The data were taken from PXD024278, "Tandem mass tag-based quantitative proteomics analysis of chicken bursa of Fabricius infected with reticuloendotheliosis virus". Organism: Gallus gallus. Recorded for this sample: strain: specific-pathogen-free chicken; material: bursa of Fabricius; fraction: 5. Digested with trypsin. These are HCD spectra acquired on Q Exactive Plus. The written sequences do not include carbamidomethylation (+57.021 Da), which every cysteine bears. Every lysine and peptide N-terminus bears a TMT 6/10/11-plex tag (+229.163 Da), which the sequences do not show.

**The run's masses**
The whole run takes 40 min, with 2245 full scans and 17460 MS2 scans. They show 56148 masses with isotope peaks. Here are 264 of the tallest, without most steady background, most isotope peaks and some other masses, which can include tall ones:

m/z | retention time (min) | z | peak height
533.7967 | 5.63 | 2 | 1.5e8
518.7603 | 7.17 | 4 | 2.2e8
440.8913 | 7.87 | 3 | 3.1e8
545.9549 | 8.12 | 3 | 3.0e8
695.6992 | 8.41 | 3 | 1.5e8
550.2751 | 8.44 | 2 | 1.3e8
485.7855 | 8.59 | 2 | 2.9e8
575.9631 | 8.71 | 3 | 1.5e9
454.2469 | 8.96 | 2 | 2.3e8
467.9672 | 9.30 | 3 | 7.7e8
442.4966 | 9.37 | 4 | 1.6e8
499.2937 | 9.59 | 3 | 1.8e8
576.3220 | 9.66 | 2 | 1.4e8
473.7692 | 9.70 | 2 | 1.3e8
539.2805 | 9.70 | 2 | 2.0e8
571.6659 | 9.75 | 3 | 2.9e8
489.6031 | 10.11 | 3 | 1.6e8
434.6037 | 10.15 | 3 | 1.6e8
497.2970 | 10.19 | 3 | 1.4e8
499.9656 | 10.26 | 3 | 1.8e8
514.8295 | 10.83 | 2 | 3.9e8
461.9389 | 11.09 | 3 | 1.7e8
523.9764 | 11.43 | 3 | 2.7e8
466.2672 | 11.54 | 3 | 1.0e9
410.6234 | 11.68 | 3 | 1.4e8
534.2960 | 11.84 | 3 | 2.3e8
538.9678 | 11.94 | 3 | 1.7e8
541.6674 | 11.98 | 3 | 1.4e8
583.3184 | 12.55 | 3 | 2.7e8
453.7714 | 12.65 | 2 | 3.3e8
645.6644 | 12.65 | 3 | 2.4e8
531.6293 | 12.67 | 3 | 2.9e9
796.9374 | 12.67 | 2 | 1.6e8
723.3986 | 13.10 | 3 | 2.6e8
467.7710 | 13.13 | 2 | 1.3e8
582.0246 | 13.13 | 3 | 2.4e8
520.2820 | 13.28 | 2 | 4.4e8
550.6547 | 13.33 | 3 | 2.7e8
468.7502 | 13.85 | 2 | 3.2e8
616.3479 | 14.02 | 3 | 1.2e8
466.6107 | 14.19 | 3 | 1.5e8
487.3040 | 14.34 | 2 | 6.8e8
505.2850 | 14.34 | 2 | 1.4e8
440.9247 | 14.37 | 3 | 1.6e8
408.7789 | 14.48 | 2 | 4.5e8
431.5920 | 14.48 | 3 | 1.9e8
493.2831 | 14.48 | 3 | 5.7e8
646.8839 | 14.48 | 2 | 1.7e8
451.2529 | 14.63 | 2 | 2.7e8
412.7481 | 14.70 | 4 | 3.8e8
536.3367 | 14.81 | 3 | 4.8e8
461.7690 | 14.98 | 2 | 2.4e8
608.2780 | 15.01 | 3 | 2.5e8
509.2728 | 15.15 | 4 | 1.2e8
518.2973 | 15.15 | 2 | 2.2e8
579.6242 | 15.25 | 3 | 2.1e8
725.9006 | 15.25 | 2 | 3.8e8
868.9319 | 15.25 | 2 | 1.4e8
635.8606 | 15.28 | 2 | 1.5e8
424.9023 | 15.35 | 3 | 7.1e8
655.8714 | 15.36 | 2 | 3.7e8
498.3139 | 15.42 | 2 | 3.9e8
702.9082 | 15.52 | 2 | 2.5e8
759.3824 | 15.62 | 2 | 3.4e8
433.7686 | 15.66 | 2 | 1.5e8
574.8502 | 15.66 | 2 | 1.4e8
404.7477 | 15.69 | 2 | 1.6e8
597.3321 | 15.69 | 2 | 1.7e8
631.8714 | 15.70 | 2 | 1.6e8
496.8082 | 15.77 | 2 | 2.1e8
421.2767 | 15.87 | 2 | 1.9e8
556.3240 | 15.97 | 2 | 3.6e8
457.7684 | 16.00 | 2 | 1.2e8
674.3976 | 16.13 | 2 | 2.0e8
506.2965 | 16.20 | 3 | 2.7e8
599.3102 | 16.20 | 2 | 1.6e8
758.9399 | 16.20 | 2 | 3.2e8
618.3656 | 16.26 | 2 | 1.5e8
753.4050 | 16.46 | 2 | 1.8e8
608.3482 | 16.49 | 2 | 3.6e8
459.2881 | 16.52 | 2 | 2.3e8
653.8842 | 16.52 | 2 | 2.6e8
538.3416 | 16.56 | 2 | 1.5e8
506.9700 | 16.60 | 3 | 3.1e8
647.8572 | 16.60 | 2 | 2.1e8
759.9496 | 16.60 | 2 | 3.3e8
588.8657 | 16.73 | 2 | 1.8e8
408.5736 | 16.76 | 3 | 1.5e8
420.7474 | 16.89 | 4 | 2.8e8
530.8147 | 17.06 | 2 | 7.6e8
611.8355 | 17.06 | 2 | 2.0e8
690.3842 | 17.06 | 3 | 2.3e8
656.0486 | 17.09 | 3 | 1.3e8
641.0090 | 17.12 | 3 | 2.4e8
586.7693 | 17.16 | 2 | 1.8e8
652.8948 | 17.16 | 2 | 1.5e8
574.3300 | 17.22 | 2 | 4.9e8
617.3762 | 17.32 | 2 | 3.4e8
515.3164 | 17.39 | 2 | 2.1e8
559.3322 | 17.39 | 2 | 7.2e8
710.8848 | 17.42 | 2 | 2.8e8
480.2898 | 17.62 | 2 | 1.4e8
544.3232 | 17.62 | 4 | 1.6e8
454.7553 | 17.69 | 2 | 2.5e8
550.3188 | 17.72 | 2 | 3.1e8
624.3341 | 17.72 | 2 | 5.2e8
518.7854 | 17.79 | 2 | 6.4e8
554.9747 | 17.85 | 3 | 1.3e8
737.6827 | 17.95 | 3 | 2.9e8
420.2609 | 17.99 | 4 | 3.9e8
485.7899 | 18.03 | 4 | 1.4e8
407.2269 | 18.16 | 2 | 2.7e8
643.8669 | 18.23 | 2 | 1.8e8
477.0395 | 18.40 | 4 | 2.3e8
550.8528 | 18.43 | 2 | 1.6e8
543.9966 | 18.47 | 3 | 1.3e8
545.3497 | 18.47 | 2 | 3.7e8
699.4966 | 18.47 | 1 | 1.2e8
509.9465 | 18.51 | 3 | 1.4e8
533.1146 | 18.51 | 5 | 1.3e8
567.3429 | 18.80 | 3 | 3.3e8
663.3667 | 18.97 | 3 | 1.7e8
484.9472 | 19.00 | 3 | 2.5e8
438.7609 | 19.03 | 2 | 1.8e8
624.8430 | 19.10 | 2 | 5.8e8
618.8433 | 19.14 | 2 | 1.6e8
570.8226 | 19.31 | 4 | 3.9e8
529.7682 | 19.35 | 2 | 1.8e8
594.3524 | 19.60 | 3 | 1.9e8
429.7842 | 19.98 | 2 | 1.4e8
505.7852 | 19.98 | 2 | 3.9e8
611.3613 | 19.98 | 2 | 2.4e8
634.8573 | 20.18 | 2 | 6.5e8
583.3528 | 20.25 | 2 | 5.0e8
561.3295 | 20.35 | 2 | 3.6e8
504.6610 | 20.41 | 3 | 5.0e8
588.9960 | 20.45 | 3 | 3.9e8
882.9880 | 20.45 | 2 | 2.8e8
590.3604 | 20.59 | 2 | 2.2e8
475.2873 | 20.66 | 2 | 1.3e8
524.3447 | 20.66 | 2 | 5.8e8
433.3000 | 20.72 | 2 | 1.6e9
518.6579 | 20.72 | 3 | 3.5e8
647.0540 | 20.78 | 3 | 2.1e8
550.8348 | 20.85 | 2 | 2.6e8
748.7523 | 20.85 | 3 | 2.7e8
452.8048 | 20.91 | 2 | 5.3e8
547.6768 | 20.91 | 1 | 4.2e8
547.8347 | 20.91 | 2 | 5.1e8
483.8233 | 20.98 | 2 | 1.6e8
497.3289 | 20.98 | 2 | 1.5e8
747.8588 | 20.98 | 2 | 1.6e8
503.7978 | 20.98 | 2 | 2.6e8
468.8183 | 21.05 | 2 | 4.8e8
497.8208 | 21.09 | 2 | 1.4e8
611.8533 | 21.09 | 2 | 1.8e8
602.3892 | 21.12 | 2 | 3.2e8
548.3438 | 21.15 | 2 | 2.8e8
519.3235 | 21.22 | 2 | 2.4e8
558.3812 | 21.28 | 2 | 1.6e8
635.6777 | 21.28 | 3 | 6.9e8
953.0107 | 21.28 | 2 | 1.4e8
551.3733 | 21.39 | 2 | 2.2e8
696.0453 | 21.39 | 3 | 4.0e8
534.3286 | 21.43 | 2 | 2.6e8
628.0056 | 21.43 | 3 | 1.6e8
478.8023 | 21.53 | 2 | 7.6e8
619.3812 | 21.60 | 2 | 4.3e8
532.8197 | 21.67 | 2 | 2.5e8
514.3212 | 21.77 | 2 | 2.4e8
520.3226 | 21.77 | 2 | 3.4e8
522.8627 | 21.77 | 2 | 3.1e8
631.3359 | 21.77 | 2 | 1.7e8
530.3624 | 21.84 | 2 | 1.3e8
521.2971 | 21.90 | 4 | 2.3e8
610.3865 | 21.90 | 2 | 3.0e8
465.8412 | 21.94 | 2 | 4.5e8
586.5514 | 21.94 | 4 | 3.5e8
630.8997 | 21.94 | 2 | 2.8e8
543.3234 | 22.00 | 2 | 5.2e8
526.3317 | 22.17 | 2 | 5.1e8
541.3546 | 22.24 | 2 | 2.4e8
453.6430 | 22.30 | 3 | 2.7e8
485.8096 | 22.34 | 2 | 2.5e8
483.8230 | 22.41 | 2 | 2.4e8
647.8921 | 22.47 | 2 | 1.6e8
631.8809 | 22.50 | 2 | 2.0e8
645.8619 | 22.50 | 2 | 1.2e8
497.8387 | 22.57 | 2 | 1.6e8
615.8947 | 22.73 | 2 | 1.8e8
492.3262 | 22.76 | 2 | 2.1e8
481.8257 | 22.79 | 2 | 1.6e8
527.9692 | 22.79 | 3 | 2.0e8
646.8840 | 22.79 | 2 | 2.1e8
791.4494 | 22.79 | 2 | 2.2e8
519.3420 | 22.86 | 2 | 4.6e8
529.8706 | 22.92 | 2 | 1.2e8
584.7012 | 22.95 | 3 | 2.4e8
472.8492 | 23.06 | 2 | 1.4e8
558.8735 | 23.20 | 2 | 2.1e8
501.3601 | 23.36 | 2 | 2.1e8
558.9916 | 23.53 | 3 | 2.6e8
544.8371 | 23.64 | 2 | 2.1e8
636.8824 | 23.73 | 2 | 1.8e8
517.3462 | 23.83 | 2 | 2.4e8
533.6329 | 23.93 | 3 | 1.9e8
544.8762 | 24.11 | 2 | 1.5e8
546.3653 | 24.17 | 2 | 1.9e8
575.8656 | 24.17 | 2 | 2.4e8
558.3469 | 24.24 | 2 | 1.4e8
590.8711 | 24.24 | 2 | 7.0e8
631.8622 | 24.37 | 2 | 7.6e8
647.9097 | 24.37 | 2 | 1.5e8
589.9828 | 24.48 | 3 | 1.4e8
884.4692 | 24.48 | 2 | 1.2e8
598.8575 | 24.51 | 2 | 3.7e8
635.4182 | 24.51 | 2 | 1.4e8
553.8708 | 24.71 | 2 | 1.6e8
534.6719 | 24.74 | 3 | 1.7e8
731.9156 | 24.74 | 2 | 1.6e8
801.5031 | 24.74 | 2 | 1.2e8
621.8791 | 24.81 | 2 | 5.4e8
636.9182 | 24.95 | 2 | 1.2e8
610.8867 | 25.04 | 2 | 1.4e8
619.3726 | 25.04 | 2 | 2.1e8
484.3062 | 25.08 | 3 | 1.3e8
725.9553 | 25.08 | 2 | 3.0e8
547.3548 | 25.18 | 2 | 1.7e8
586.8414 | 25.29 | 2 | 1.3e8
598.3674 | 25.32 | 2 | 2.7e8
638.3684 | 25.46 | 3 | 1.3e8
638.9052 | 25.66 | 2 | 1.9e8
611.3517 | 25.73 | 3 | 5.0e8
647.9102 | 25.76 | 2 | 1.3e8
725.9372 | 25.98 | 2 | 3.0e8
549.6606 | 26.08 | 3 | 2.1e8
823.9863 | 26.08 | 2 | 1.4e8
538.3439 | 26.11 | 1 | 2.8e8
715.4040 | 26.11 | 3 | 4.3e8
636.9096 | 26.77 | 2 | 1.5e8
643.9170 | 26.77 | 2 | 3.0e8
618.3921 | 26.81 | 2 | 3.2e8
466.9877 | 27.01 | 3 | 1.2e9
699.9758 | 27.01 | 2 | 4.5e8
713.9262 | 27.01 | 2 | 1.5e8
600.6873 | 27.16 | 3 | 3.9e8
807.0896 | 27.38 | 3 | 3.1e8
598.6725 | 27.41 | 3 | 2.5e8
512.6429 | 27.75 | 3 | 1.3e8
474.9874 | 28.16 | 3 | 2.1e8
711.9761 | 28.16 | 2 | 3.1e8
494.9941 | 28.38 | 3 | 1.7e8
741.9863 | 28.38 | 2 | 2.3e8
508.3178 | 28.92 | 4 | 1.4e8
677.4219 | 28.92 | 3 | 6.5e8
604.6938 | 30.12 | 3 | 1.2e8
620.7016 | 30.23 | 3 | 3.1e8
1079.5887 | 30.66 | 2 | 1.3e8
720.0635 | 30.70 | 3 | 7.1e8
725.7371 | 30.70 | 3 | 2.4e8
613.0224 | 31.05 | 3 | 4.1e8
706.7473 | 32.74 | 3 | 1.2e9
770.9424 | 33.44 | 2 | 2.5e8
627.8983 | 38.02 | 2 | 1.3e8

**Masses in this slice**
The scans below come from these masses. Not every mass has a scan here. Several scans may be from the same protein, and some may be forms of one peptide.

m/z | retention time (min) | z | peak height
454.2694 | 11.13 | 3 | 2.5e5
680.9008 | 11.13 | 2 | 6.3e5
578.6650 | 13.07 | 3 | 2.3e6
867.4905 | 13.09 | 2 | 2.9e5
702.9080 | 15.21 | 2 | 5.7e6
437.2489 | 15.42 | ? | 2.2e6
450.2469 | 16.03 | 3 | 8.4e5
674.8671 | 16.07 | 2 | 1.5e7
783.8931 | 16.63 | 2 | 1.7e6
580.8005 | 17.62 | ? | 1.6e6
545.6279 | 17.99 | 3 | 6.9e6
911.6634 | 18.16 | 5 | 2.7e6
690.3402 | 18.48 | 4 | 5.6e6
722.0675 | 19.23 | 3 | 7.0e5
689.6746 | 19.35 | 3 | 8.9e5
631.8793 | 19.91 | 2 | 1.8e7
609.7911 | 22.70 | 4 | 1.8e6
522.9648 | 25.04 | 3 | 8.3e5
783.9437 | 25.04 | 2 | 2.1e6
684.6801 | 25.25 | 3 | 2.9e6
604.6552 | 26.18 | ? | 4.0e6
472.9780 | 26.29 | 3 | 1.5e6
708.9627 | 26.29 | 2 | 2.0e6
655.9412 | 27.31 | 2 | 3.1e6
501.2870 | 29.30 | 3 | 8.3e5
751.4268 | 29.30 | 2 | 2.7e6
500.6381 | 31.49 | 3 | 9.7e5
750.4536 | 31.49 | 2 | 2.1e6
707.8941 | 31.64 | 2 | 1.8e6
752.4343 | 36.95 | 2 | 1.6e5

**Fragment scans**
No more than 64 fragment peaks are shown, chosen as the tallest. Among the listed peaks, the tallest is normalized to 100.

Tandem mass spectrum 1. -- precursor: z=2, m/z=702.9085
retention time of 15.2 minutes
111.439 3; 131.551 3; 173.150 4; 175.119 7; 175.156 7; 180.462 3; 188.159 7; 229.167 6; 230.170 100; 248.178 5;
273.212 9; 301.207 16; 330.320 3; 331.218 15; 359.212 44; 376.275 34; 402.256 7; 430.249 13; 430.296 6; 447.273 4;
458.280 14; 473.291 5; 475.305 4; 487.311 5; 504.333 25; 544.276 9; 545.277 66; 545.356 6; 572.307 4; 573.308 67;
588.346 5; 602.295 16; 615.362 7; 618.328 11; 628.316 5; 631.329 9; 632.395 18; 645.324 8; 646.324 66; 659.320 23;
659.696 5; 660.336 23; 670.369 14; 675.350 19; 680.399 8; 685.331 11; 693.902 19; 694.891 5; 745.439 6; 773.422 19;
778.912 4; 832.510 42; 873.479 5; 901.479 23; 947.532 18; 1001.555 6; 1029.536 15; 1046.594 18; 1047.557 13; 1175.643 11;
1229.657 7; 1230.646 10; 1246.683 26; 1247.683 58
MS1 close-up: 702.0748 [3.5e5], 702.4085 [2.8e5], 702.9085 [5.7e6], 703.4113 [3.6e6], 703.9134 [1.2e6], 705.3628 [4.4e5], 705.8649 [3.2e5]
Identified fragments: 376.275: y1 +K, 504.333: y2 +Q, 632.395: y3 +Q, 832.510: y5 +SL, 947.532: y6 +D, 1046.594: y7 +V, 359.212: b1 +E, 458.280: b2 +V, 573.308: b3 +D, 660.336: b4 +S, 773.422: b5 +L, 901.479: b6 +Q, 1029.536: b7 +Q, 487.311: y2-NH3, 615.362: y3-NH3, 331.218: a1, 693.902: precursor-H2O++, 230.170: cleaved tag
Putative IDs:
- EVDSLQQK (very high)
Protein: Chloride channel CLIC-like protein 1 (CLCC1, F1P073)

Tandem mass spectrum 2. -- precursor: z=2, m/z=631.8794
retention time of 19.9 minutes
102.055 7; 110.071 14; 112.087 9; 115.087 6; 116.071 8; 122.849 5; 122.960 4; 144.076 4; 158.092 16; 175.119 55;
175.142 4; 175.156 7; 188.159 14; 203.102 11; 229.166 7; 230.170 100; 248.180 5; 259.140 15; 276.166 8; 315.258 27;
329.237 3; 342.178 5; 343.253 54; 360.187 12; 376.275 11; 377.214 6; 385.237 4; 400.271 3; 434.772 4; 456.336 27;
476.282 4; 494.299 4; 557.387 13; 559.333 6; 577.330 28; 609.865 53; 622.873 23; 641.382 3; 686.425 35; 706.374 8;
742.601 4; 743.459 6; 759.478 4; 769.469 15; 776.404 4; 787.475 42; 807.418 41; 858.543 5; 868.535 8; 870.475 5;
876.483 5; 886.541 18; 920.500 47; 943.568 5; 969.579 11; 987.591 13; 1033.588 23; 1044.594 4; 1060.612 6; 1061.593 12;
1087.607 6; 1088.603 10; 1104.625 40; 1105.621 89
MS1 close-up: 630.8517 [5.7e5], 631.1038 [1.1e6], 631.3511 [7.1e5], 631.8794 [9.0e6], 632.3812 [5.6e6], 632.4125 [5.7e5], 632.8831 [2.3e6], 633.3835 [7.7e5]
Identified fragments: 175.119: y1 +R, 276.166: y2 +T, 377.214: y3 +T, 476.282: y4 +V, 577.330: y5 +T, 706.374: y6 +E, 807.418: y7 +T, 920.500: y8 +I, 343.253: b1 +L, 456.336: b2 +I, 557.387: b3 +T, 686.425: b4 +E, 787.475: b5 +T, 886.541: b6 +V, 987.591: b7 +T, 158.092: y1-NH3, 259.140: y2-NH3, 360.187: y3-NH3, 769.469: b5-H2O, 868.535: b6-H2O, 969.579: b7-H2O, 315.258: a1, 759.478: a5, 858.543: a6, 622.873: precursor-H2O++, 203.102: TT internal, 102.055: immonium E, 112.087: immonium R-NH3, 230.170: cleaved tag
Putative IDs:
- LITETVTTR (very high)
Protein: Collagen alpha-1(XVII) chain (COL17A1, A0A8V0ZPX4)

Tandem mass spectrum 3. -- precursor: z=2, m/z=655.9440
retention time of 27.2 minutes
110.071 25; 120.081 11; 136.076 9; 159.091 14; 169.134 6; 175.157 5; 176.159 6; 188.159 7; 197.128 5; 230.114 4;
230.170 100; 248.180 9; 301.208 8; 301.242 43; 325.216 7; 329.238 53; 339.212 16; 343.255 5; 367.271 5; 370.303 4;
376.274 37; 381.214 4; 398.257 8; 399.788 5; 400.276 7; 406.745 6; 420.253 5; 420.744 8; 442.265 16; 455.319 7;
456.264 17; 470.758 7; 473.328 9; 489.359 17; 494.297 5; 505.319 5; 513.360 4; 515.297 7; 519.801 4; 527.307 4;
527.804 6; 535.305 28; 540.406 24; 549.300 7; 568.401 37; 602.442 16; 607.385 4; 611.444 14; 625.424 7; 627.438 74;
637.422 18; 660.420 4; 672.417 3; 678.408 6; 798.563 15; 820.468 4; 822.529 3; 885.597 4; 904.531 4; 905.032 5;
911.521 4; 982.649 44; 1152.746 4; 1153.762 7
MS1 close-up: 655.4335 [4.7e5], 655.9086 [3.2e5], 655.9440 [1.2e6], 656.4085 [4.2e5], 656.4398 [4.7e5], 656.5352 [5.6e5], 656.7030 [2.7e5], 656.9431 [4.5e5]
Identified fragments: 376.274: y1 +K, 489.359: y2 +I, 602.442: y3 +L, 798.563: y5 +PV, 399.788: y5++, 885.597: y6 +S, 982.649: y7 +P, 329.238: b1 +V, 822.529: b6, 301.242: a1, 381.214: PSPV internal, 494.297: PSPVL internal, 607.385: PSPVLI internal, 230.170: cleaved tag
Putative IDs:
- VPSPVLIK (very high)
Protein: RRP12-like protein (RRP12, Q5ZKD5)

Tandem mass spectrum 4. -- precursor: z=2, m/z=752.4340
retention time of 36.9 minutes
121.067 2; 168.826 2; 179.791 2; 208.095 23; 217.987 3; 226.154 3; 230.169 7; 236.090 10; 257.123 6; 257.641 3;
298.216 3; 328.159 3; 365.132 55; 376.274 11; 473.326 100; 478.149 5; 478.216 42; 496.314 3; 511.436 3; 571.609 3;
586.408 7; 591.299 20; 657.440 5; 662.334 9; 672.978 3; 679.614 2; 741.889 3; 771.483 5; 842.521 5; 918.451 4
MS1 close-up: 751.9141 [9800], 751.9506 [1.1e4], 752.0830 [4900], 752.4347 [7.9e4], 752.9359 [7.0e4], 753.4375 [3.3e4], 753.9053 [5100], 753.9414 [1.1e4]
Identified fragments: none made
Putative IDs: no reliable match

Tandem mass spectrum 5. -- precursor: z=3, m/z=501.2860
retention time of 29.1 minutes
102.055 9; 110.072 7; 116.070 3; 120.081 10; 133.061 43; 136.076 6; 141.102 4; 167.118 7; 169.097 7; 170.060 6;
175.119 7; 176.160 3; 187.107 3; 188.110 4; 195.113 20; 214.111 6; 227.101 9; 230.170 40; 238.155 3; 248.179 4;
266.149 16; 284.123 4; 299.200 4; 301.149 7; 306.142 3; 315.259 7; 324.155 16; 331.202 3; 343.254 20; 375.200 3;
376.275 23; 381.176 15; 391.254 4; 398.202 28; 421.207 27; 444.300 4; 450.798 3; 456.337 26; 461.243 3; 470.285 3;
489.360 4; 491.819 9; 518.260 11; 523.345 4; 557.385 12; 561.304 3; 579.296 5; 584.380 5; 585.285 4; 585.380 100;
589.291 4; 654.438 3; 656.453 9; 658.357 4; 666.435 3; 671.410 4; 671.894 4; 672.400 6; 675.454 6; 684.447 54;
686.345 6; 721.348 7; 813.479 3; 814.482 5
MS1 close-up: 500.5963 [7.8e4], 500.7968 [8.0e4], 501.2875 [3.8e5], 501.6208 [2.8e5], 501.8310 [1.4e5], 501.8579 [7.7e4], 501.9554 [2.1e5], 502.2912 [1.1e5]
Identified fragments: 133.061: y1 +N, 301.149: y3 +PA, 398.202: y4 +P, 721.348: y7 +PPE, 343.254: b1 +L, 456.337: b2 +I, 585.380: b3 +E, 684.447: b4 +V, 284.123: y3-NH3, 381.176: y4-NH3, 666.435: b4-H2O, 315.259: a1, 557.385: a3, 656.453: a4, 141.102: PA-CO internal, 167.118: PP-CO internal, 169.097: PA internal, 195.113: PP internal, 227.101: PE internal, 266.149: PPA internal, 306.142: PPE-H2O internal, 324.155: PPE internal, 421.207: PPPE internal, 518.260: PPPEP internal, 102.055: immonium E, 230.170: cleaved tag
Putative IDs:
- LIEVPPPEPPAN (very high)
Protein: selenide, water dikinase (SEPHS3, A0A8V0WZI3)

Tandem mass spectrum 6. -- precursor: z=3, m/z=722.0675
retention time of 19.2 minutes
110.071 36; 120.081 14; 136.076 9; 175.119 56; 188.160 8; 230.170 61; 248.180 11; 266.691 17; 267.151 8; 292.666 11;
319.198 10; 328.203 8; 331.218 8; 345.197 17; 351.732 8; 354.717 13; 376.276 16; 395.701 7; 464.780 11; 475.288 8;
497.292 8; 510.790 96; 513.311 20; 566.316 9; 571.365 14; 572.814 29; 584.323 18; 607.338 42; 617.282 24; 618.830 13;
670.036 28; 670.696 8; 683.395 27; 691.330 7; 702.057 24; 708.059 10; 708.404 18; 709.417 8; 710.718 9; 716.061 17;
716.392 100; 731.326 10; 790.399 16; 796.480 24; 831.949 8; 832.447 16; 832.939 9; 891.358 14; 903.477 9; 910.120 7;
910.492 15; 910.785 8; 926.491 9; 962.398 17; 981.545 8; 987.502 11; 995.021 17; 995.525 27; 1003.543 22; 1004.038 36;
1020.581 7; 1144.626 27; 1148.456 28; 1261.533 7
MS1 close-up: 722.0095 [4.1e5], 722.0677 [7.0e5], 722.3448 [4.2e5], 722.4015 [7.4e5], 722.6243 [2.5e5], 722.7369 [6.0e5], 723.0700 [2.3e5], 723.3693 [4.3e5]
Identified fragments: 175.119: y1 +R, 513.311: y4 +PIQ, 1020.581: y8, 510.790: y8++, 618.830: y10++ +TD, 910.492: y13++ +KPE, 607.338: y13+++, 345.197: b1 +D, 351.732: b2++ +K, 464.780: b4++ +PE, 1144.626: b6 +TD, 572.814: b6++, 995.525: b13++, 709.417: y6-NH3, 1003.543: y8-NH3, 716.061: precursor-H2O+++, 716.392: precursor-NH3+++, 120.081: immonium F, 230.170: cleaved tag
Putative IDs:
- DKPETDFFGRPIQR (high)
Protein: Chromosome transmission fidelity protein 18 homolog (CHTF18, A0A8V0Z6W8)

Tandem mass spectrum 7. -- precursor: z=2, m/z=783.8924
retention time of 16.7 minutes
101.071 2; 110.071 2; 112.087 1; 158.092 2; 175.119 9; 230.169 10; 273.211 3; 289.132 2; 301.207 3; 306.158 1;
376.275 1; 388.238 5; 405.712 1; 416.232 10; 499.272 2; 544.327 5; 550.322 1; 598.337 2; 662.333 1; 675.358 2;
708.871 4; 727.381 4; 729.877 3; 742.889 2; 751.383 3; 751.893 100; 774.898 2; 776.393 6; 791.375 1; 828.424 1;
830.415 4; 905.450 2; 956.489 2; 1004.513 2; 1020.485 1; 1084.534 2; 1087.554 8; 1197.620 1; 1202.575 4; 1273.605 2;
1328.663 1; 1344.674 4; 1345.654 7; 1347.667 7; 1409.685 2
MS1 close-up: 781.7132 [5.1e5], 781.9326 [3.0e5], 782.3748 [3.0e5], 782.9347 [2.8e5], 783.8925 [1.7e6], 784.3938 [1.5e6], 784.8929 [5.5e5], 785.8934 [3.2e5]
Identified fragments: 175.119: y1 +R, 306.158: y2 +M, 675.358: y5 +QQL, 776.393: y6 +T, 905.450: y7 +E, 1004.513: y8 +V, 301.207: b1 +A, 416.232: b2 +D, 662.333: b4 +M(+15.99)V, 791.375: b5 +E, 1020.485: b7 +TQ, 158.092: y1-NH3, 289.132: y2-NH3, 1087.554: y9-CH4SO, 1202.575: y10-CH4SO, 499.272: b3-CH4SO, 598.337: b4-CH4SO, 727.381: b5-CH4SO, 828.424: b6-CH4SO, 956.489: b7-CH4SO, 1197.620: b9-CH4SO, 1328.663: b10-CH4SO, 273.211: a1, 388.238: a2, 751.893: precursor-CH4SO++, 774.898: precursor-H2O++, 101.071: immonium Q, 112.087: immonium R-NH3, 230.169: cleaved tag
Putative IDs:
- ADM(+15.99)VETQQLMR (very high)
Protein: EH domain containing 2 (LOC107049991, A0A1D5PH79)

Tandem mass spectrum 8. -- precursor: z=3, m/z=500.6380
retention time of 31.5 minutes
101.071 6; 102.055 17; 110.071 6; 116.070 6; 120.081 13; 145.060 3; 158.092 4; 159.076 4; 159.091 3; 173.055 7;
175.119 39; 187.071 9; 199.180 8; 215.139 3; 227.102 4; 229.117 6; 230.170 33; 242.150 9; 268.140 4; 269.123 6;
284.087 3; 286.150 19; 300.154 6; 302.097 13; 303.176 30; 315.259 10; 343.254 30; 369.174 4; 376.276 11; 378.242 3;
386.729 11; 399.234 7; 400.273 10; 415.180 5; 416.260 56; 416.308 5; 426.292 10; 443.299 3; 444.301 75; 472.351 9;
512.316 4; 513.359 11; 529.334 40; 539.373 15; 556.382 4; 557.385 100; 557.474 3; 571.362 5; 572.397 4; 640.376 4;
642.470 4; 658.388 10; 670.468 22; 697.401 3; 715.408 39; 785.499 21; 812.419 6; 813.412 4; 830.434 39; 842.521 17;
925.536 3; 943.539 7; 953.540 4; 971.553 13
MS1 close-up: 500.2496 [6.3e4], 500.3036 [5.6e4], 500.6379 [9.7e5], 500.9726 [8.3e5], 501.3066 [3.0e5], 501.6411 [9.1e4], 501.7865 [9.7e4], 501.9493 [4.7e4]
Identified fragments: 175.119: y1 +R, 303.176: y2 +Q, 416.260: y3 +L, 658.388: y5 +EL, 715.408: y6 +G, 830.434: y7 +D, 343.254: b1 +L, 444.301: b2 +T, 557.385: b3 +L, 670.468: b4 +L, 785.499: b5 +D, 842.521: b6 +G, 971.553: b7 +E, 158.092: y1-NH3, 286.150: y2-NH3, 399.234: y3-NH3, 512.316: y4-NH3, 640.376: y5-H2O, 697.401: y6-H2O, 812.419: y7-H2O, 813.412: y7-NH3, 426.292: b2-H2O, 539.373: b3-H2O, 953.540: b7-H2O, 315.259: a1, 416.308: a2, 642.470: a4, 145.060: DG-CO internal, 159.076: GE-CO internal, 173.055: DG internal, 187.071: GE internal, 215.139: TL internal, 229.117: LD internal, 242.150: LQ internal, 284.087: DGE-H2O internal, 300.154: GEL internal, 302.097: DGE internal, 415.180: LDGE internal, 101.071: immonium Q, 102.055: immonium E, 230.170: cleaved tag
Putative IDs:
- LTLLDGELLQR (very high)
Protein: Protein phosphatase 1F (PPM1F, A0A8V0ZS02)

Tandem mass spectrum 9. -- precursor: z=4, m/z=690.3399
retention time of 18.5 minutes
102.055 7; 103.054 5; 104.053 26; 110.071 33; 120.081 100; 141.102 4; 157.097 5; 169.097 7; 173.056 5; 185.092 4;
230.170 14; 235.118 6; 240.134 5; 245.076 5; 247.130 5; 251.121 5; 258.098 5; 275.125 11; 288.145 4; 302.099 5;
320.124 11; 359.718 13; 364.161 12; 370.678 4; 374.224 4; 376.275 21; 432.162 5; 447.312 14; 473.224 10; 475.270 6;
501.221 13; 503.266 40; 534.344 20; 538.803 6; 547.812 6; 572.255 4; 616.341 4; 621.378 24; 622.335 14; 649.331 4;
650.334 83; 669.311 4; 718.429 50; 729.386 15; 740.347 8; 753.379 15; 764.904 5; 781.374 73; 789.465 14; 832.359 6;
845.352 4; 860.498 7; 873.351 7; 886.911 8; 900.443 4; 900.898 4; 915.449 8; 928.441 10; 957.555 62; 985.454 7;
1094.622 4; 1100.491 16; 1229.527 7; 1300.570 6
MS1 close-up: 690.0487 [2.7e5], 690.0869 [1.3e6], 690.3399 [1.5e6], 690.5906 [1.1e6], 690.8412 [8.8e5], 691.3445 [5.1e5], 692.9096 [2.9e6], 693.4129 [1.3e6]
Identified fragments: 376.275: y1 +K, 447.312: y2 +A, 534.344: y3 +S, 621.378: y4 +S, 718.429: y5 +P, 359.718: y5++, 789.465: y6 +A, 860.498: y7 +A, 957.555: y8 +P, 1094.622: y9 +H, 547.812: y9++, 616.341: y10++ +H, 729.386: y12++ +PE, 764.904: y13++ +A, 915.449: y16++ +GDE, 374.224: b2 +GS, 503.266: b3 +E, 650.334: b4 +F, 781.374: b5 +M, 928.441: b6 +F, 985.454: b7 +G, 1100.491: b8 +D, 1229.527: b9 +E, 1300.570: b10 +A, 832.359: b13++ +PEH, 900.898: b14++ +H, 538.803: y9-H2O++, 475.270: a3, 622.335: a4, 753.379: a5, 900.443: a6, 141.102: AP-CO internal, 157.097: PS-CO internal, 169.097: AP internal, 173.056: GD internal, 185.092: PS internal, 235.118: HP internal, 240.134: PAA internal, 245.076: DE internal, 247.130: HH-CO internal, 275.125: HH internal, 302.099: GDE internal, 320.124: FGD internal, 364.161: PEH internal, 501.221: PEHH internal, 669.311: PEHHPA internal, 102.055: immonium E, 104.053: immonium M, 110.071: immonium H, 120.081: immonium F, 230.170: cleaved tag
Putative IDs:
- GSEFMFGDEAPEHHPAAPSSAK picked at isotope +1 (very high)
Protein: RRP12-like protein (RRP12, Q5ZKD5)

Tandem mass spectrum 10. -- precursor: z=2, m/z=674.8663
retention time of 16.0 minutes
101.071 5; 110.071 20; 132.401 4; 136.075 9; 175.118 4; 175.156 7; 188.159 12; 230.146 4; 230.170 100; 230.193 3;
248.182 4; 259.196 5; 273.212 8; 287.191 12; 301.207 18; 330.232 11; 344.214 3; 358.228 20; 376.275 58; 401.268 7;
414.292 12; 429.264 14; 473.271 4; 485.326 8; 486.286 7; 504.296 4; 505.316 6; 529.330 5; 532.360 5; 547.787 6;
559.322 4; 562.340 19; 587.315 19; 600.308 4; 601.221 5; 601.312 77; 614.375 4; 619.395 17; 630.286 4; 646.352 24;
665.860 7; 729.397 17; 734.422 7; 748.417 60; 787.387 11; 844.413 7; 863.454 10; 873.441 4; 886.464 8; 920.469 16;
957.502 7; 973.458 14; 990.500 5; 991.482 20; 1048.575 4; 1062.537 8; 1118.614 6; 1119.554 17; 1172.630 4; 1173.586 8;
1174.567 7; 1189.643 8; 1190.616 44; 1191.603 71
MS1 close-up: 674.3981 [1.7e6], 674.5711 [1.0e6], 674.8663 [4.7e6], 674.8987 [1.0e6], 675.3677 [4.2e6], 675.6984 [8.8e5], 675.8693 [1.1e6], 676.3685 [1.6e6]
Identified fragments: 376.275: y1 +K, 505.316: y2 +E, 562.340: y3 +G, 748.417: y4 +W, 920.469: y6 +GD, 1062.537: y8 +AA, 287.191: b1 +G, 358.228: b2 +A, 429.264: b3 +A, 486.286: b4 +G, 601.312: b5 +D, 787.387: b6 +W, 844.413: b7 +G, 973.458: b8 +E, 259.196: a1, 330.232: a2, 401.268: a3, 665.860: precursor-H2O++, 230.170: cleaved tag
Putative IDs:
- GAAGDWGEK (very high)
Protein: Nucleolar and coiled-body phosphoprotein 1 (NOLC1, A0A8V0Z6M3)

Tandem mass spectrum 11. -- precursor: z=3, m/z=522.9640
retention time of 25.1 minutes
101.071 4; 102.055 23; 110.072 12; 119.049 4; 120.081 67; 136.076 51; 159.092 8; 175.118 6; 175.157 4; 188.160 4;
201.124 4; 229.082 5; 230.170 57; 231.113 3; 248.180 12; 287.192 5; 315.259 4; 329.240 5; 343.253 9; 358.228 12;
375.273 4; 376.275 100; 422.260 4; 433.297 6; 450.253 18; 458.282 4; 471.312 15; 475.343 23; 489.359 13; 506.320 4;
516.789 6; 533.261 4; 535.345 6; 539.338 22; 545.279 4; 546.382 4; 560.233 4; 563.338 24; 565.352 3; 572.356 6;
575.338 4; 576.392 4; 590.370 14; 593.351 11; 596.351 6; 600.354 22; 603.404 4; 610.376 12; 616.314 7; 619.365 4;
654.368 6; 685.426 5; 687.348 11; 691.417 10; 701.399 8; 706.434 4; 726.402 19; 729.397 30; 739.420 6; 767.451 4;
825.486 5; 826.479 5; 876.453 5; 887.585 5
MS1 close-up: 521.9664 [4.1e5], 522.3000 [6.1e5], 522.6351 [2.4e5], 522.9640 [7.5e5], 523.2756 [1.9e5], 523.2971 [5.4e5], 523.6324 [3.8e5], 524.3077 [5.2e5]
Identified fragments: 376.275: y1 +K, 475.343: y2 +V, 590.370: y3 +D, 691.417: y4 +T, 287.192: b1 +G, 358.228: b2 +A, 471.312: b3 +I, 600.354: b4 +E, 729.397: b5 +E, 572.356: y3-H2O, 701.399: a5, 102.055: immonium E, 120.081: immonium F, 230.170: cleaved tag
Putative IDs:
- GAIEEFTDVK (very high)
Protein: U3 small nucleolar RNA-associated protein 25 homolog (UTP25, Q5ZLG3)

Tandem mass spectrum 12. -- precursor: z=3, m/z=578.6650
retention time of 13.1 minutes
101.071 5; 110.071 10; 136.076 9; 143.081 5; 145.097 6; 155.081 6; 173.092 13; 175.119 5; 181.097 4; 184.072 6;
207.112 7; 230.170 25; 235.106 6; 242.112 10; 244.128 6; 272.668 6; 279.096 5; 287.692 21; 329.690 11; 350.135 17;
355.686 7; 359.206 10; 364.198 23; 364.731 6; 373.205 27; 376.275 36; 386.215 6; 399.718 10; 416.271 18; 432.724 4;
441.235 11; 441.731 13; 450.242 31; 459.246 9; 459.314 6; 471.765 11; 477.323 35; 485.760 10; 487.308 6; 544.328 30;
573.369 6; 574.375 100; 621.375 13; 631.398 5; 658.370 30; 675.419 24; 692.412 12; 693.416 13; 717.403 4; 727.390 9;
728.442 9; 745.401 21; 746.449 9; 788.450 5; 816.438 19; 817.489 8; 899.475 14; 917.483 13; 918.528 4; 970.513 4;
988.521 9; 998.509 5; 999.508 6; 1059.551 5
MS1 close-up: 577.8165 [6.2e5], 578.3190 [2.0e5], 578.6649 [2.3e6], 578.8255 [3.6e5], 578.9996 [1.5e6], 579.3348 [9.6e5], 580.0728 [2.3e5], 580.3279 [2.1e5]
Identified fragments: 376.275: y1 +K, 477.323: y2 +T, 574.375: y3 +P, 287.692: y3++, 675.419: y4 +T, 746.449: y5 +A, 817.489: y6 +A, 918.528: y7 +T, 416.271: b2 +SV, 544.328: b3 +Q, 658.370: b4 +N, 745.401: b5 +S, 816.438: b6 +A, 917.483: b7 +T, 988.521: b8 +A, 1059.551: b9 +A, 459.314: y2-H2O, 728.442: y5-H2O, 364.731: y5-H2O++, 727.390: b5-H2O, 899.475: b7-H2O, 970.513: b8-H2O, 717.403: a5, 143.081: AA internal, 145.097: AT-CO internal, 155.081: AT-H2O internal, 173.092: AT internal, 244.128: ATA internal, 101.071: immonium Q, 230.170: cleaved tag
Putative IDs:
- SVQNSATAATPTK (very high)
Protein: Synergin gamma (SYNRG, A0A8V1AMG8)

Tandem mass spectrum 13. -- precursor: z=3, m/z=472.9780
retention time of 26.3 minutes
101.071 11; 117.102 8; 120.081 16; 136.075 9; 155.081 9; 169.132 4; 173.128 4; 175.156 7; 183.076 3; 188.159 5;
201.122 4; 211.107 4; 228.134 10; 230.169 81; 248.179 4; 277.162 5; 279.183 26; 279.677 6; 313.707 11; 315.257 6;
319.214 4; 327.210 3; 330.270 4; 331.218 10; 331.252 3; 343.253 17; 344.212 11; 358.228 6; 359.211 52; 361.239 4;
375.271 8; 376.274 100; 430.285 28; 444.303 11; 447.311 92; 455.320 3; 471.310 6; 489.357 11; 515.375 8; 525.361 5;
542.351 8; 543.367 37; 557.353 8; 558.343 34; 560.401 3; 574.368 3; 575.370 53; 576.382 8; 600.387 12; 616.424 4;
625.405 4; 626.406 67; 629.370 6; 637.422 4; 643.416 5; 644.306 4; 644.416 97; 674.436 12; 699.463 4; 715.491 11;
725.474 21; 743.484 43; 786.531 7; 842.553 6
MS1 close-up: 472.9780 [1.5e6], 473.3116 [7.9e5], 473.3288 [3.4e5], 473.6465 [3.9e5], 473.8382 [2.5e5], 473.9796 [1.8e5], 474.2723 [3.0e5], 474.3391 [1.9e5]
Identified fragments: 376.274: y1 +K, 447.311: y2 +A, 575.370: y3 +Q, 674.436: y4 +V, 343.253: b1 +L, 430.285: b2 +S, 543.367: b3 +I, 644.416: b4 +T, 743.484: b5 +V, 842.553: b6 +V, 558.343: y3-NH3, 279.677: y3-NH3++, 525.361: b3-H2O, 626.406: b4-H2O, 725.474: b5-H2O, 315.257: a1, 515.375: a3, 616.424: a4, 715.491: a5, 173.128: SI-CO internal, 201.122: SI internal, 228.134: VQ internal, 101.071: immonium Q, 230.169: cleaved tag
Putative IDs:
- LSITVVQAK (very high)
Protein: Toll-interacting protein (TOLLIP, Q5ZK05)

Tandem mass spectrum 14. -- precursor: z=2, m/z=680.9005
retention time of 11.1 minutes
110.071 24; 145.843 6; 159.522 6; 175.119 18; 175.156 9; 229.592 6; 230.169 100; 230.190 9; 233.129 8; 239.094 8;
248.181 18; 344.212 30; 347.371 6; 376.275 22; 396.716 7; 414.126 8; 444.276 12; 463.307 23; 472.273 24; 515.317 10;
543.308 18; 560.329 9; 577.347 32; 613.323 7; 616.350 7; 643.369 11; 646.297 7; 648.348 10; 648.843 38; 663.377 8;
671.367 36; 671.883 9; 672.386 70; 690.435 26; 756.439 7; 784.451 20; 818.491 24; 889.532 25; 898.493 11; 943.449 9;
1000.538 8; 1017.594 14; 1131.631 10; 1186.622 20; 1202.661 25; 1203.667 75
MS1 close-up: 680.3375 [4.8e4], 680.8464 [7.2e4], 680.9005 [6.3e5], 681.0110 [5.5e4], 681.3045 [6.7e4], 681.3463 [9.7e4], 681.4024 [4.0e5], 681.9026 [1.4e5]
Identified fragments: 376.275: y1 +K, 463.307: y2 +S, 577.347: y3 +N, 690.435: y4 +L, 818.491: y5 +Q, 889.532: y6 +A, 1017.594: y7 +Q, 344.212: b1 +N, 472.273: b2 +Q, 543.308: b3 +A, 671.367: b4 +Q, 784.451: b5 +L, 898.493: b6 +N, 560.329: y3-NH3, 444.276: a2, 515.317: a3, 643.369: a4, 672.386: precursor-NH3++, 230.169: cleaved tag
Putative IDs:
- NQAQLNSK (very high)
Protein: Serine/threonine-protein kinase 10 (STK10, F1NBT0)

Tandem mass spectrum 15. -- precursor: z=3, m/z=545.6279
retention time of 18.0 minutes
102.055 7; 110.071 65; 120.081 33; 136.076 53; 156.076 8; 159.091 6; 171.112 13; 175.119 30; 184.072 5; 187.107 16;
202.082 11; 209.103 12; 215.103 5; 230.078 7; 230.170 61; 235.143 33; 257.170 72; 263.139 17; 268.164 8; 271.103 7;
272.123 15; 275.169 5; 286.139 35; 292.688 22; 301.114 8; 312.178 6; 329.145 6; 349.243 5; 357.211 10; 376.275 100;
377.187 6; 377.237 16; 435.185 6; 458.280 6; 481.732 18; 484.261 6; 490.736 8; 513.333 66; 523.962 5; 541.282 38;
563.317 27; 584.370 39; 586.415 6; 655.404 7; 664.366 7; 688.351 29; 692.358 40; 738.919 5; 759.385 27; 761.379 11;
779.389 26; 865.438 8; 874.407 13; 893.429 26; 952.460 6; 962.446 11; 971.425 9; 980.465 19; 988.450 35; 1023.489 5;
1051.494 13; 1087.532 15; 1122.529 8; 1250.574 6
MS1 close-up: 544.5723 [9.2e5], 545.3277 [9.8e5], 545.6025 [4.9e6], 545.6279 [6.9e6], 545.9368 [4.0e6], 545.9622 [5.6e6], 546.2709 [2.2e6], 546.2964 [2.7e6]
Identified fragments: 376.275: y1 +K, 513.333: y2 +H, 257.170: y2++, 584.370: y3 +A, 292.688: y3++, 655.404: y4 +A, 377.237: b1 +F, 563.317: b2 +W, 692.358: b3 +E, 779.389: b4 +S, 893.429: b5 +N, 980.465: b6 +S, 1051.494: b7 +A, 1122.529: b8 +A, 761.379: b4-H2O, 962.446: b6-H2O, 349.243: a1, 664.366: a3, 865.438: a5, 184.072: SN-H2O internal, 202.082: SN internal, 209.103: AH internal, 102.055: immonium E, 110.071: immonium H, 120.081: immonium F, 159.091: immonium W, 230.170: cleaved tag
Putative IDs:
- FWESNSAAHK (very high)
Protein: RRP12-like protein (RRP12, Q5ZKD5)

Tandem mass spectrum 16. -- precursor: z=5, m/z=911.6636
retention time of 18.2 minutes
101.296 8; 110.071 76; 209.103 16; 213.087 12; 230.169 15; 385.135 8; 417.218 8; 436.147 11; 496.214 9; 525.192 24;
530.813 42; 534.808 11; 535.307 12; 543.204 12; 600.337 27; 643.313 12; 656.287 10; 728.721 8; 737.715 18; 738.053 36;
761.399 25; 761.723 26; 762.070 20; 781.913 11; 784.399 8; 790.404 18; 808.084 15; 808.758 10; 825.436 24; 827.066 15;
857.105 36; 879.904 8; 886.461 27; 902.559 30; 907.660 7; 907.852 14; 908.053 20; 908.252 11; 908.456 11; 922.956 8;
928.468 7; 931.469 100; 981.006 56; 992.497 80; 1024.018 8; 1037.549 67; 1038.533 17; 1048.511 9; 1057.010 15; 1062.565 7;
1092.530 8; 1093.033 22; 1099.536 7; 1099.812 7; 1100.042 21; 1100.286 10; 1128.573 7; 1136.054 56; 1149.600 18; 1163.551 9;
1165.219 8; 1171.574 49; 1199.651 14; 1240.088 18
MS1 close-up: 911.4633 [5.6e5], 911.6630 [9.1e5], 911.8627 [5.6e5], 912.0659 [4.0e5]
Identified fragments: 417.218: y4, 643.313: y6 +PE, 1199.651: y9 +AQK, 600.337: y9++, 886.461: y14++, 992.497: y16++ +PD, 1057.010: y17++ +E, 1092.530: y18++ +A, 1136.054: y19++ +S, 1171.574: y20++ +A, 1240.088: y21++ +H, 827.066: y21+++, 530.813: b5++, 781.913: b11++, 825.436: b12++ +S, 931.469: b14++ +PD, 981.006: b15++ +V, 1037.549: b16++ +L, 737.715: b17+++ +H, 761.399: b18+++ +A, 790.404: b19+++ +S, 857.105: b21+++ +AE, 1048.511: y17-NH3++, 922.956: b14-NH3++, 907.660: precursor-H2O^5, 907.852: precursor-NH3^5, 209.103: HA internal, 213.087: PD internal, 110.071: immonium H, 230.169: cleaved tag, 738.053: b17+++ M+1, 908.053: precursor-NH3^5 M+1, 908.252: precursor-NH3^5 M+2, 908.456: precursor-NH3^5 M+3, 1093.033: y18++ M+1
Putative IDs:
- DVQMKPGSSSSSPDVLHASAEPDTQVEDAQKPEAGNR picked at isotope +2 (high)
Protein: Chloride channel CLIC-like protein 1 (CLCC1, F1P073)

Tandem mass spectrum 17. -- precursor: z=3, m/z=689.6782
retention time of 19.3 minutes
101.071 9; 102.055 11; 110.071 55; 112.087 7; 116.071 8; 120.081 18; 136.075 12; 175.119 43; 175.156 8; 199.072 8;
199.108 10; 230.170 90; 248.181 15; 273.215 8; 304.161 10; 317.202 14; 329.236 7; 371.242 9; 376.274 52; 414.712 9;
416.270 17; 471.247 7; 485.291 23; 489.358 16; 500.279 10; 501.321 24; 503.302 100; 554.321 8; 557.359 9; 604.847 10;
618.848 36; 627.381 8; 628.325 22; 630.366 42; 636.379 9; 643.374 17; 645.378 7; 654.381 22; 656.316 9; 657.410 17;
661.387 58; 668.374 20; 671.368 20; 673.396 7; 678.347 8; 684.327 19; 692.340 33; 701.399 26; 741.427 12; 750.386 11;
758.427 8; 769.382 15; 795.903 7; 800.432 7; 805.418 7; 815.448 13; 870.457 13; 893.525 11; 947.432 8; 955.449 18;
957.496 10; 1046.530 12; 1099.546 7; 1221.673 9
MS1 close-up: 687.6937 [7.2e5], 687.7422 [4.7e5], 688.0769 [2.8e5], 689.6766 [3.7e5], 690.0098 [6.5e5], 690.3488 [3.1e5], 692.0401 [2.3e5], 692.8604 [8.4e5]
Identified fragments: 175.119: y1 +R, 692.340: y5, 805.418: y6 +L, 317.202: b1 +S, 501.321: b3 +AL, 630.366: b4 +E, 701.399: b5 +A, 815.448: b6 +N, 1046.530: b9 +SGS, 371.242: y3-CH4SO, 500.279: y4-CH4SO, 741.427: y6-CH4SO, 957.496: y8-CH4SO, 101.071: immonium Q, 102.055: immonium E, 112.087: immonium R-NH3, 230.170: cleaved tag
Putative IDs:
- SALEANSGSSELQEIM(+15.99)R (very high)
Protein: Epidermal growth factor receptor kinase substrate 8 (EPS8, A0A8V0YGX8)

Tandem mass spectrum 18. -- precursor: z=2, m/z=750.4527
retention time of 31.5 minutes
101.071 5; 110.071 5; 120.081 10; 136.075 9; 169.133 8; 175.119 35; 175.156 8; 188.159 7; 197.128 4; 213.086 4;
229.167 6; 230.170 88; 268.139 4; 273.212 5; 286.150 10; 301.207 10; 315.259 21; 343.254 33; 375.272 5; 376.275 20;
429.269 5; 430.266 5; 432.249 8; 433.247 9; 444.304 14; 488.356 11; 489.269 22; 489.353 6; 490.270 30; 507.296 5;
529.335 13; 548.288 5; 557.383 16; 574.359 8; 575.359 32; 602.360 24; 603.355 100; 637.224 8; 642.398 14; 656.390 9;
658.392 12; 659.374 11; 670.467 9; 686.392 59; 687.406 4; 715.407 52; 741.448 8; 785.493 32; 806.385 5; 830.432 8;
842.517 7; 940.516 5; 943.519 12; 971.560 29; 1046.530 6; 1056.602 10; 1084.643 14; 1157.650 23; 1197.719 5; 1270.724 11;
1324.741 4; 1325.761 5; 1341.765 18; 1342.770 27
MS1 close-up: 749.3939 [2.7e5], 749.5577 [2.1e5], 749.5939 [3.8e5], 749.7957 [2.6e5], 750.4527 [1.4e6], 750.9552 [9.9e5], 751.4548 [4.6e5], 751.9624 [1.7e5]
Same neutral mass as scan 8, at another charge and at about the same time. Shared peaks include that scan's b4, b5, b6, b7, y1, y5, y6 and y7.
Identified fragments: 175.119: y1 +R, 658.392: y5, 715.407: y6 +G, 830.432: y7 +D, 943.519: y8 +L, 1056.602: y9 +L, 1157.650: y10 +T, 343.254: b1 +L, 444.304: b2 +T, 557.383: b3 +L, 670.467: b4 +L, 785.493: b5 +D, 842.517: b6 +G, 971.560: b7 +E, 1084.643: b8 +L, 1197.719: b9 +L, 286.150: y2-NH3, 315.259: a1, 741.448: precursor-H2O++, 101.071: immonium Q, 230.170: cleaved tag
Putative IDs:
- LTLLDGELLQR (very high)
Protein: Protein phosphatase 1F (PPM1F, A0A8V0ZS02)

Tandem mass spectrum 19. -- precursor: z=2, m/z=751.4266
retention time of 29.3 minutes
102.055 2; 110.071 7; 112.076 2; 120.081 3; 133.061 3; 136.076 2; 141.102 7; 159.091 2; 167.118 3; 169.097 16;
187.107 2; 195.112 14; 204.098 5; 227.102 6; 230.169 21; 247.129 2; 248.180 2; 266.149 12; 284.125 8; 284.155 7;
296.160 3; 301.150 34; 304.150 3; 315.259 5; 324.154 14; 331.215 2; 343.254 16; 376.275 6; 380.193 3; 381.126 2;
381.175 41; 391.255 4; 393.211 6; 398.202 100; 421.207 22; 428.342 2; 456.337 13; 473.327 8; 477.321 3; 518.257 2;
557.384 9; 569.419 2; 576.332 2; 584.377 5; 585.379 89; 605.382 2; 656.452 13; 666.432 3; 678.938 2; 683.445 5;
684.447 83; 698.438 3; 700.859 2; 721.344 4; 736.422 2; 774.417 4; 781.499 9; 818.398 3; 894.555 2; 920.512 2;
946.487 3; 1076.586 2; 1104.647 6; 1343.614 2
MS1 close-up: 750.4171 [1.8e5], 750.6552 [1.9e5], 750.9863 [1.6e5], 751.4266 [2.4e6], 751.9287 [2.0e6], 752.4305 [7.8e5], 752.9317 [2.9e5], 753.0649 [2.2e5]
The same neutral mass as scan 5, at another charge and at about the same time. Shared peaks include scan 5's b1, b2, b3, b4, y1, y3, y4 and y7.
Identified fragments: 133.061: y1 +N, 204.098: y2 +A, 301.150: y3 +P, 398.202: y4 +P, 721.344: y7 +PPE, 818.398: y8 +P, 343.254: b1 +L, 456.337: b2 +I, 585.379: b3 +E, 684.447: b4 +V, 781.499: b5 +P, 1104.647: b8 +PPE, 284.125: y3-NH3, 380.193: y4-H2O, 381.175: y4-NH3, 666.432: b4-H2O, 315.259: a1, 428.342: a2, 557.384: a3, 656.452: a4, 141.102: PA-CO internal, 167.118: PP-CO internal, 169.097: PA internal, 195.112: PP internal, 227.102: PE internal, 266.149: PPA internal, 324.154: PPE internal, 421.207: PPPE internal, 518.257: PPPEP internal, 102.055: immonium E, 230.169: cleaved tag
Putative IDs:
- LIEVPPPEPPAN (very high)
Protein: selenide, water dikinase (SEPHS3, A0A8V0WZI3)

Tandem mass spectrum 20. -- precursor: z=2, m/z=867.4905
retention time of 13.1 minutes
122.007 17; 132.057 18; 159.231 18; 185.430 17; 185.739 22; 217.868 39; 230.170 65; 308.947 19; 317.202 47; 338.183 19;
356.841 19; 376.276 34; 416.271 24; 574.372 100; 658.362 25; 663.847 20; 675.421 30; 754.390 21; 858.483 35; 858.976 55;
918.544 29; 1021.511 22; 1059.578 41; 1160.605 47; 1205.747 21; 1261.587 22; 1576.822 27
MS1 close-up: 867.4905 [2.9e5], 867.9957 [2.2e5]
Same neutral mass as scan 12, in a different charge state and at about the same time. The peaks in common include scan 12's b2, b4, y1, y3, y4 and y7.
Identified fragments: 376.276: y1 +K, 574.372: y3 +PT, 675.421: y4 +T, 918.544: y7 +TAA, 317.202: b1 +S, 416.271: b2 +V, 658.362: b4 +QN, 1059.578: b9, 1160.605: b10 +T, 858.483: precursor-H2O++, 858.976: precursor-NH3++, 230.170: cleaved tag
Putative IDs:
- SVQNSATAATPTK (very high)
Protein: Synergin gamma (SYNRG, A0A8V1AMG8)

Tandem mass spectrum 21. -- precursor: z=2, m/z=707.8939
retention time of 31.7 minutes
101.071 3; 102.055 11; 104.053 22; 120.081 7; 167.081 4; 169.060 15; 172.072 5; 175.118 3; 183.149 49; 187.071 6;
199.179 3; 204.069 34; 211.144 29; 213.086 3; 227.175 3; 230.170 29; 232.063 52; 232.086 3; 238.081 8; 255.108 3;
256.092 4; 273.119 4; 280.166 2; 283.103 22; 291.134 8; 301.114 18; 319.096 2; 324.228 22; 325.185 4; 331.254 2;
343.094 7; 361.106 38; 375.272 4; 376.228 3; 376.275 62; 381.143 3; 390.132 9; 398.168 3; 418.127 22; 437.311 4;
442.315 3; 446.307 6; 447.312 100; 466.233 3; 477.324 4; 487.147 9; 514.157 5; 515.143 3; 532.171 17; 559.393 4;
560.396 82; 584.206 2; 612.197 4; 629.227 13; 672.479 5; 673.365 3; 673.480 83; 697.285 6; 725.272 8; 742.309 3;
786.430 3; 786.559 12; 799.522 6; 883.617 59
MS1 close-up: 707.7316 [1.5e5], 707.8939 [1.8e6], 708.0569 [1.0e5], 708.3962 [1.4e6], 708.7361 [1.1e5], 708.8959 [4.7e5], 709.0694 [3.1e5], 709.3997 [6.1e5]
Identified fragments: none made
Putative IDs: none found

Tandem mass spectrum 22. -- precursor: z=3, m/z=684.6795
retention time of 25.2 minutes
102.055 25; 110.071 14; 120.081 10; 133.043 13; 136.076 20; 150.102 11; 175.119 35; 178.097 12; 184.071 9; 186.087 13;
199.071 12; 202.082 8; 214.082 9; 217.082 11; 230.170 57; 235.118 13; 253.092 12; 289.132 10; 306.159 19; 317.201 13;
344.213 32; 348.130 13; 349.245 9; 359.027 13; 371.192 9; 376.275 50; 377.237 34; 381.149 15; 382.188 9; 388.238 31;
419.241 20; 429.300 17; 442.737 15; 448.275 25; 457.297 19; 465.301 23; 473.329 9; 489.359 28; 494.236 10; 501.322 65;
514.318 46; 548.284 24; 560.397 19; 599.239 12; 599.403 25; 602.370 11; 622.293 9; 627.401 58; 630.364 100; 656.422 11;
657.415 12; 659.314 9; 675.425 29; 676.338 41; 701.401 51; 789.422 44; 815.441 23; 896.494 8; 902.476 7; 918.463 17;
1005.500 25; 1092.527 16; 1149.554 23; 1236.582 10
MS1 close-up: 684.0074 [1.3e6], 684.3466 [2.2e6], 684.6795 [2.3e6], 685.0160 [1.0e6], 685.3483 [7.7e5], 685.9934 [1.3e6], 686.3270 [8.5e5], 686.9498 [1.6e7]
Identified fragments: 175.119: y1 +R, 306.159: y2 +M, 419.241: y3 +I, 548.284: y4 +E, 676.338: y5 +Q, 789.422: y6 +L, 918.463: y7 +E, 1005.500: y8 +S, 1092.527: y9 +S, 1149.554: y10 +G, 1236.582: y11 +S, 317.201: b1 +S, 388.238: b2 +A, 501.322: b3 +L, 630.364: b4 +E, 701.401: b5 +A, 815.441: b6 +N, 902.476: b7 +S, 289.132: y2-NH3, 659.314: y5-NH3, 473.329: a3, 602.370: a4, 184.071: NS-H2O internal, 186.087: AN internal, 199.071: SE-H2O internal, 202.082: NS internal, 217.082: SE internal, 371.192: ELQ internal, 102.055: immonium E, 230.170: cleaved tag
Putative IDs:
- SALEANSGSSELQEIMR picked at isotope +1 (very high)
Protein: Epidermal growth factor receptor kinase substrate 8 (EPS8, A0A8V0YGX8)

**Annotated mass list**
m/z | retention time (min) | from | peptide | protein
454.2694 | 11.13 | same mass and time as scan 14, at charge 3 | NQAQLNSK | STK10
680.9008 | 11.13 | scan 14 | NQAQLNSK | STK10
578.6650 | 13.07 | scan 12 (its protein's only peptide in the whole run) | SVQNSATAATPTK | SYNRG (rests on one peptide)
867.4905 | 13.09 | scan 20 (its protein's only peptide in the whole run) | SVQNSATAATPTK | SYNRG (rests on one peptide)
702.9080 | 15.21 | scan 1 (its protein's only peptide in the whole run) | EVDSLQQK | CLCC1 (rests on one peptide)
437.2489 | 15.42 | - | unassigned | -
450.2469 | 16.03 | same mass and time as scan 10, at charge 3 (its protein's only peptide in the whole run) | GAAGDWGEK | NOLC1 (rests on one peptide)
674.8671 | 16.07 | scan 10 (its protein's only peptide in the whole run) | GAAGDWGEK | NOLC1 (rests on one peptide)
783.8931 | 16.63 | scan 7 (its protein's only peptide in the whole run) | ADM(+15.99)VETQQLMR | EH domain containing 2 (A0A1D5PH79) (rests on one peptide)
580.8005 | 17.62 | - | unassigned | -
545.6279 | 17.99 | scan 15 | FWESNSAAHK | RRP12
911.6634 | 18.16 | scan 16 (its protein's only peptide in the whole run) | DVQMKPGSSSSSPDVLHASAEPDTQVEDAQKPEAGNR picked at isotope +2 | CLCC1 (rests on one peptide)
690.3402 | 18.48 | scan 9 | GSEFMFGDEAPEHHPAAPSSAK picked at isotope +1 | RRP12
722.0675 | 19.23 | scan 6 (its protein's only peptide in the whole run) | DKPETDFFGRPIQR | CHTF18 (rests on one peptide)
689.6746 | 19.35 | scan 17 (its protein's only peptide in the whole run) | SALEANSGSSELQEIM(+15.99)R | EPS8 (rests on one peptide)
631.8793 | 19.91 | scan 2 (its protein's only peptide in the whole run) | LITETVTTR | COL17A1 (rests on one peptide)
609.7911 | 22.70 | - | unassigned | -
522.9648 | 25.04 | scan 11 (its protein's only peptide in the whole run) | GAIEEFTDVK | UTP25 (rests on one peptide)
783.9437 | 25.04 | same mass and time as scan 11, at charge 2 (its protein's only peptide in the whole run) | GAIEEFTDVK | UTP25 (rests on one peptide)
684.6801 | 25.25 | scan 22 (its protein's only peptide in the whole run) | SALEANSGSSELQEIMR picked at isotope +1 | EPS8 (rests on one peptide)
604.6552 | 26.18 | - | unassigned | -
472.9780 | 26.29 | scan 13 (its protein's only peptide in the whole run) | LSITVVQAK | TOLLIP (rests on one peptide)
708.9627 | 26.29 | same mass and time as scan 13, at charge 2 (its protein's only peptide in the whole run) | LSITVVQAK | TOLLIP (rests on one peptide)
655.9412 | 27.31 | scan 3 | VPSPVLIK | RRP12
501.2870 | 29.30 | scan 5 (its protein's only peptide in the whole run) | LIEVPPPEPPAN | SEPHS3 (rests on one peptide)
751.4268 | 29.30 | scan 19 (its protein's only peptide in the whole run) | LIEVPPPEPPAN | SEPHS3 (rests on one peptide)
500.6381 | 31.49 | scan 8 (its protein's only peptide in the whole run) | LTLLDGELLQR | PPM1F (rests on one peptide)
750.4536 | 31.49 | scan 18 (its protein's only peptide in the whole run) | LTLLDGELLQR | PPM1F (rests on one peptide)
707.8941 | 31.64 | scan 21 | unassigned | -
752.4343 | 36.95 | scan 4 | unassigned | -

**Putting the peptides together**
- Scans 1 and 16: 2 peptides of Chloride channel CLIC-like protein 1 (CLCC1, F1P073). These scans cover residues 67-74 and 407-443 of its 514 residues.
- Scans 3, 9 and 15: 3 peptides of RRP12-like protein (RRP12, Q5ZKD5). These scans cover residues 115-124, 180-187 and 268-289 of its 1294 residues.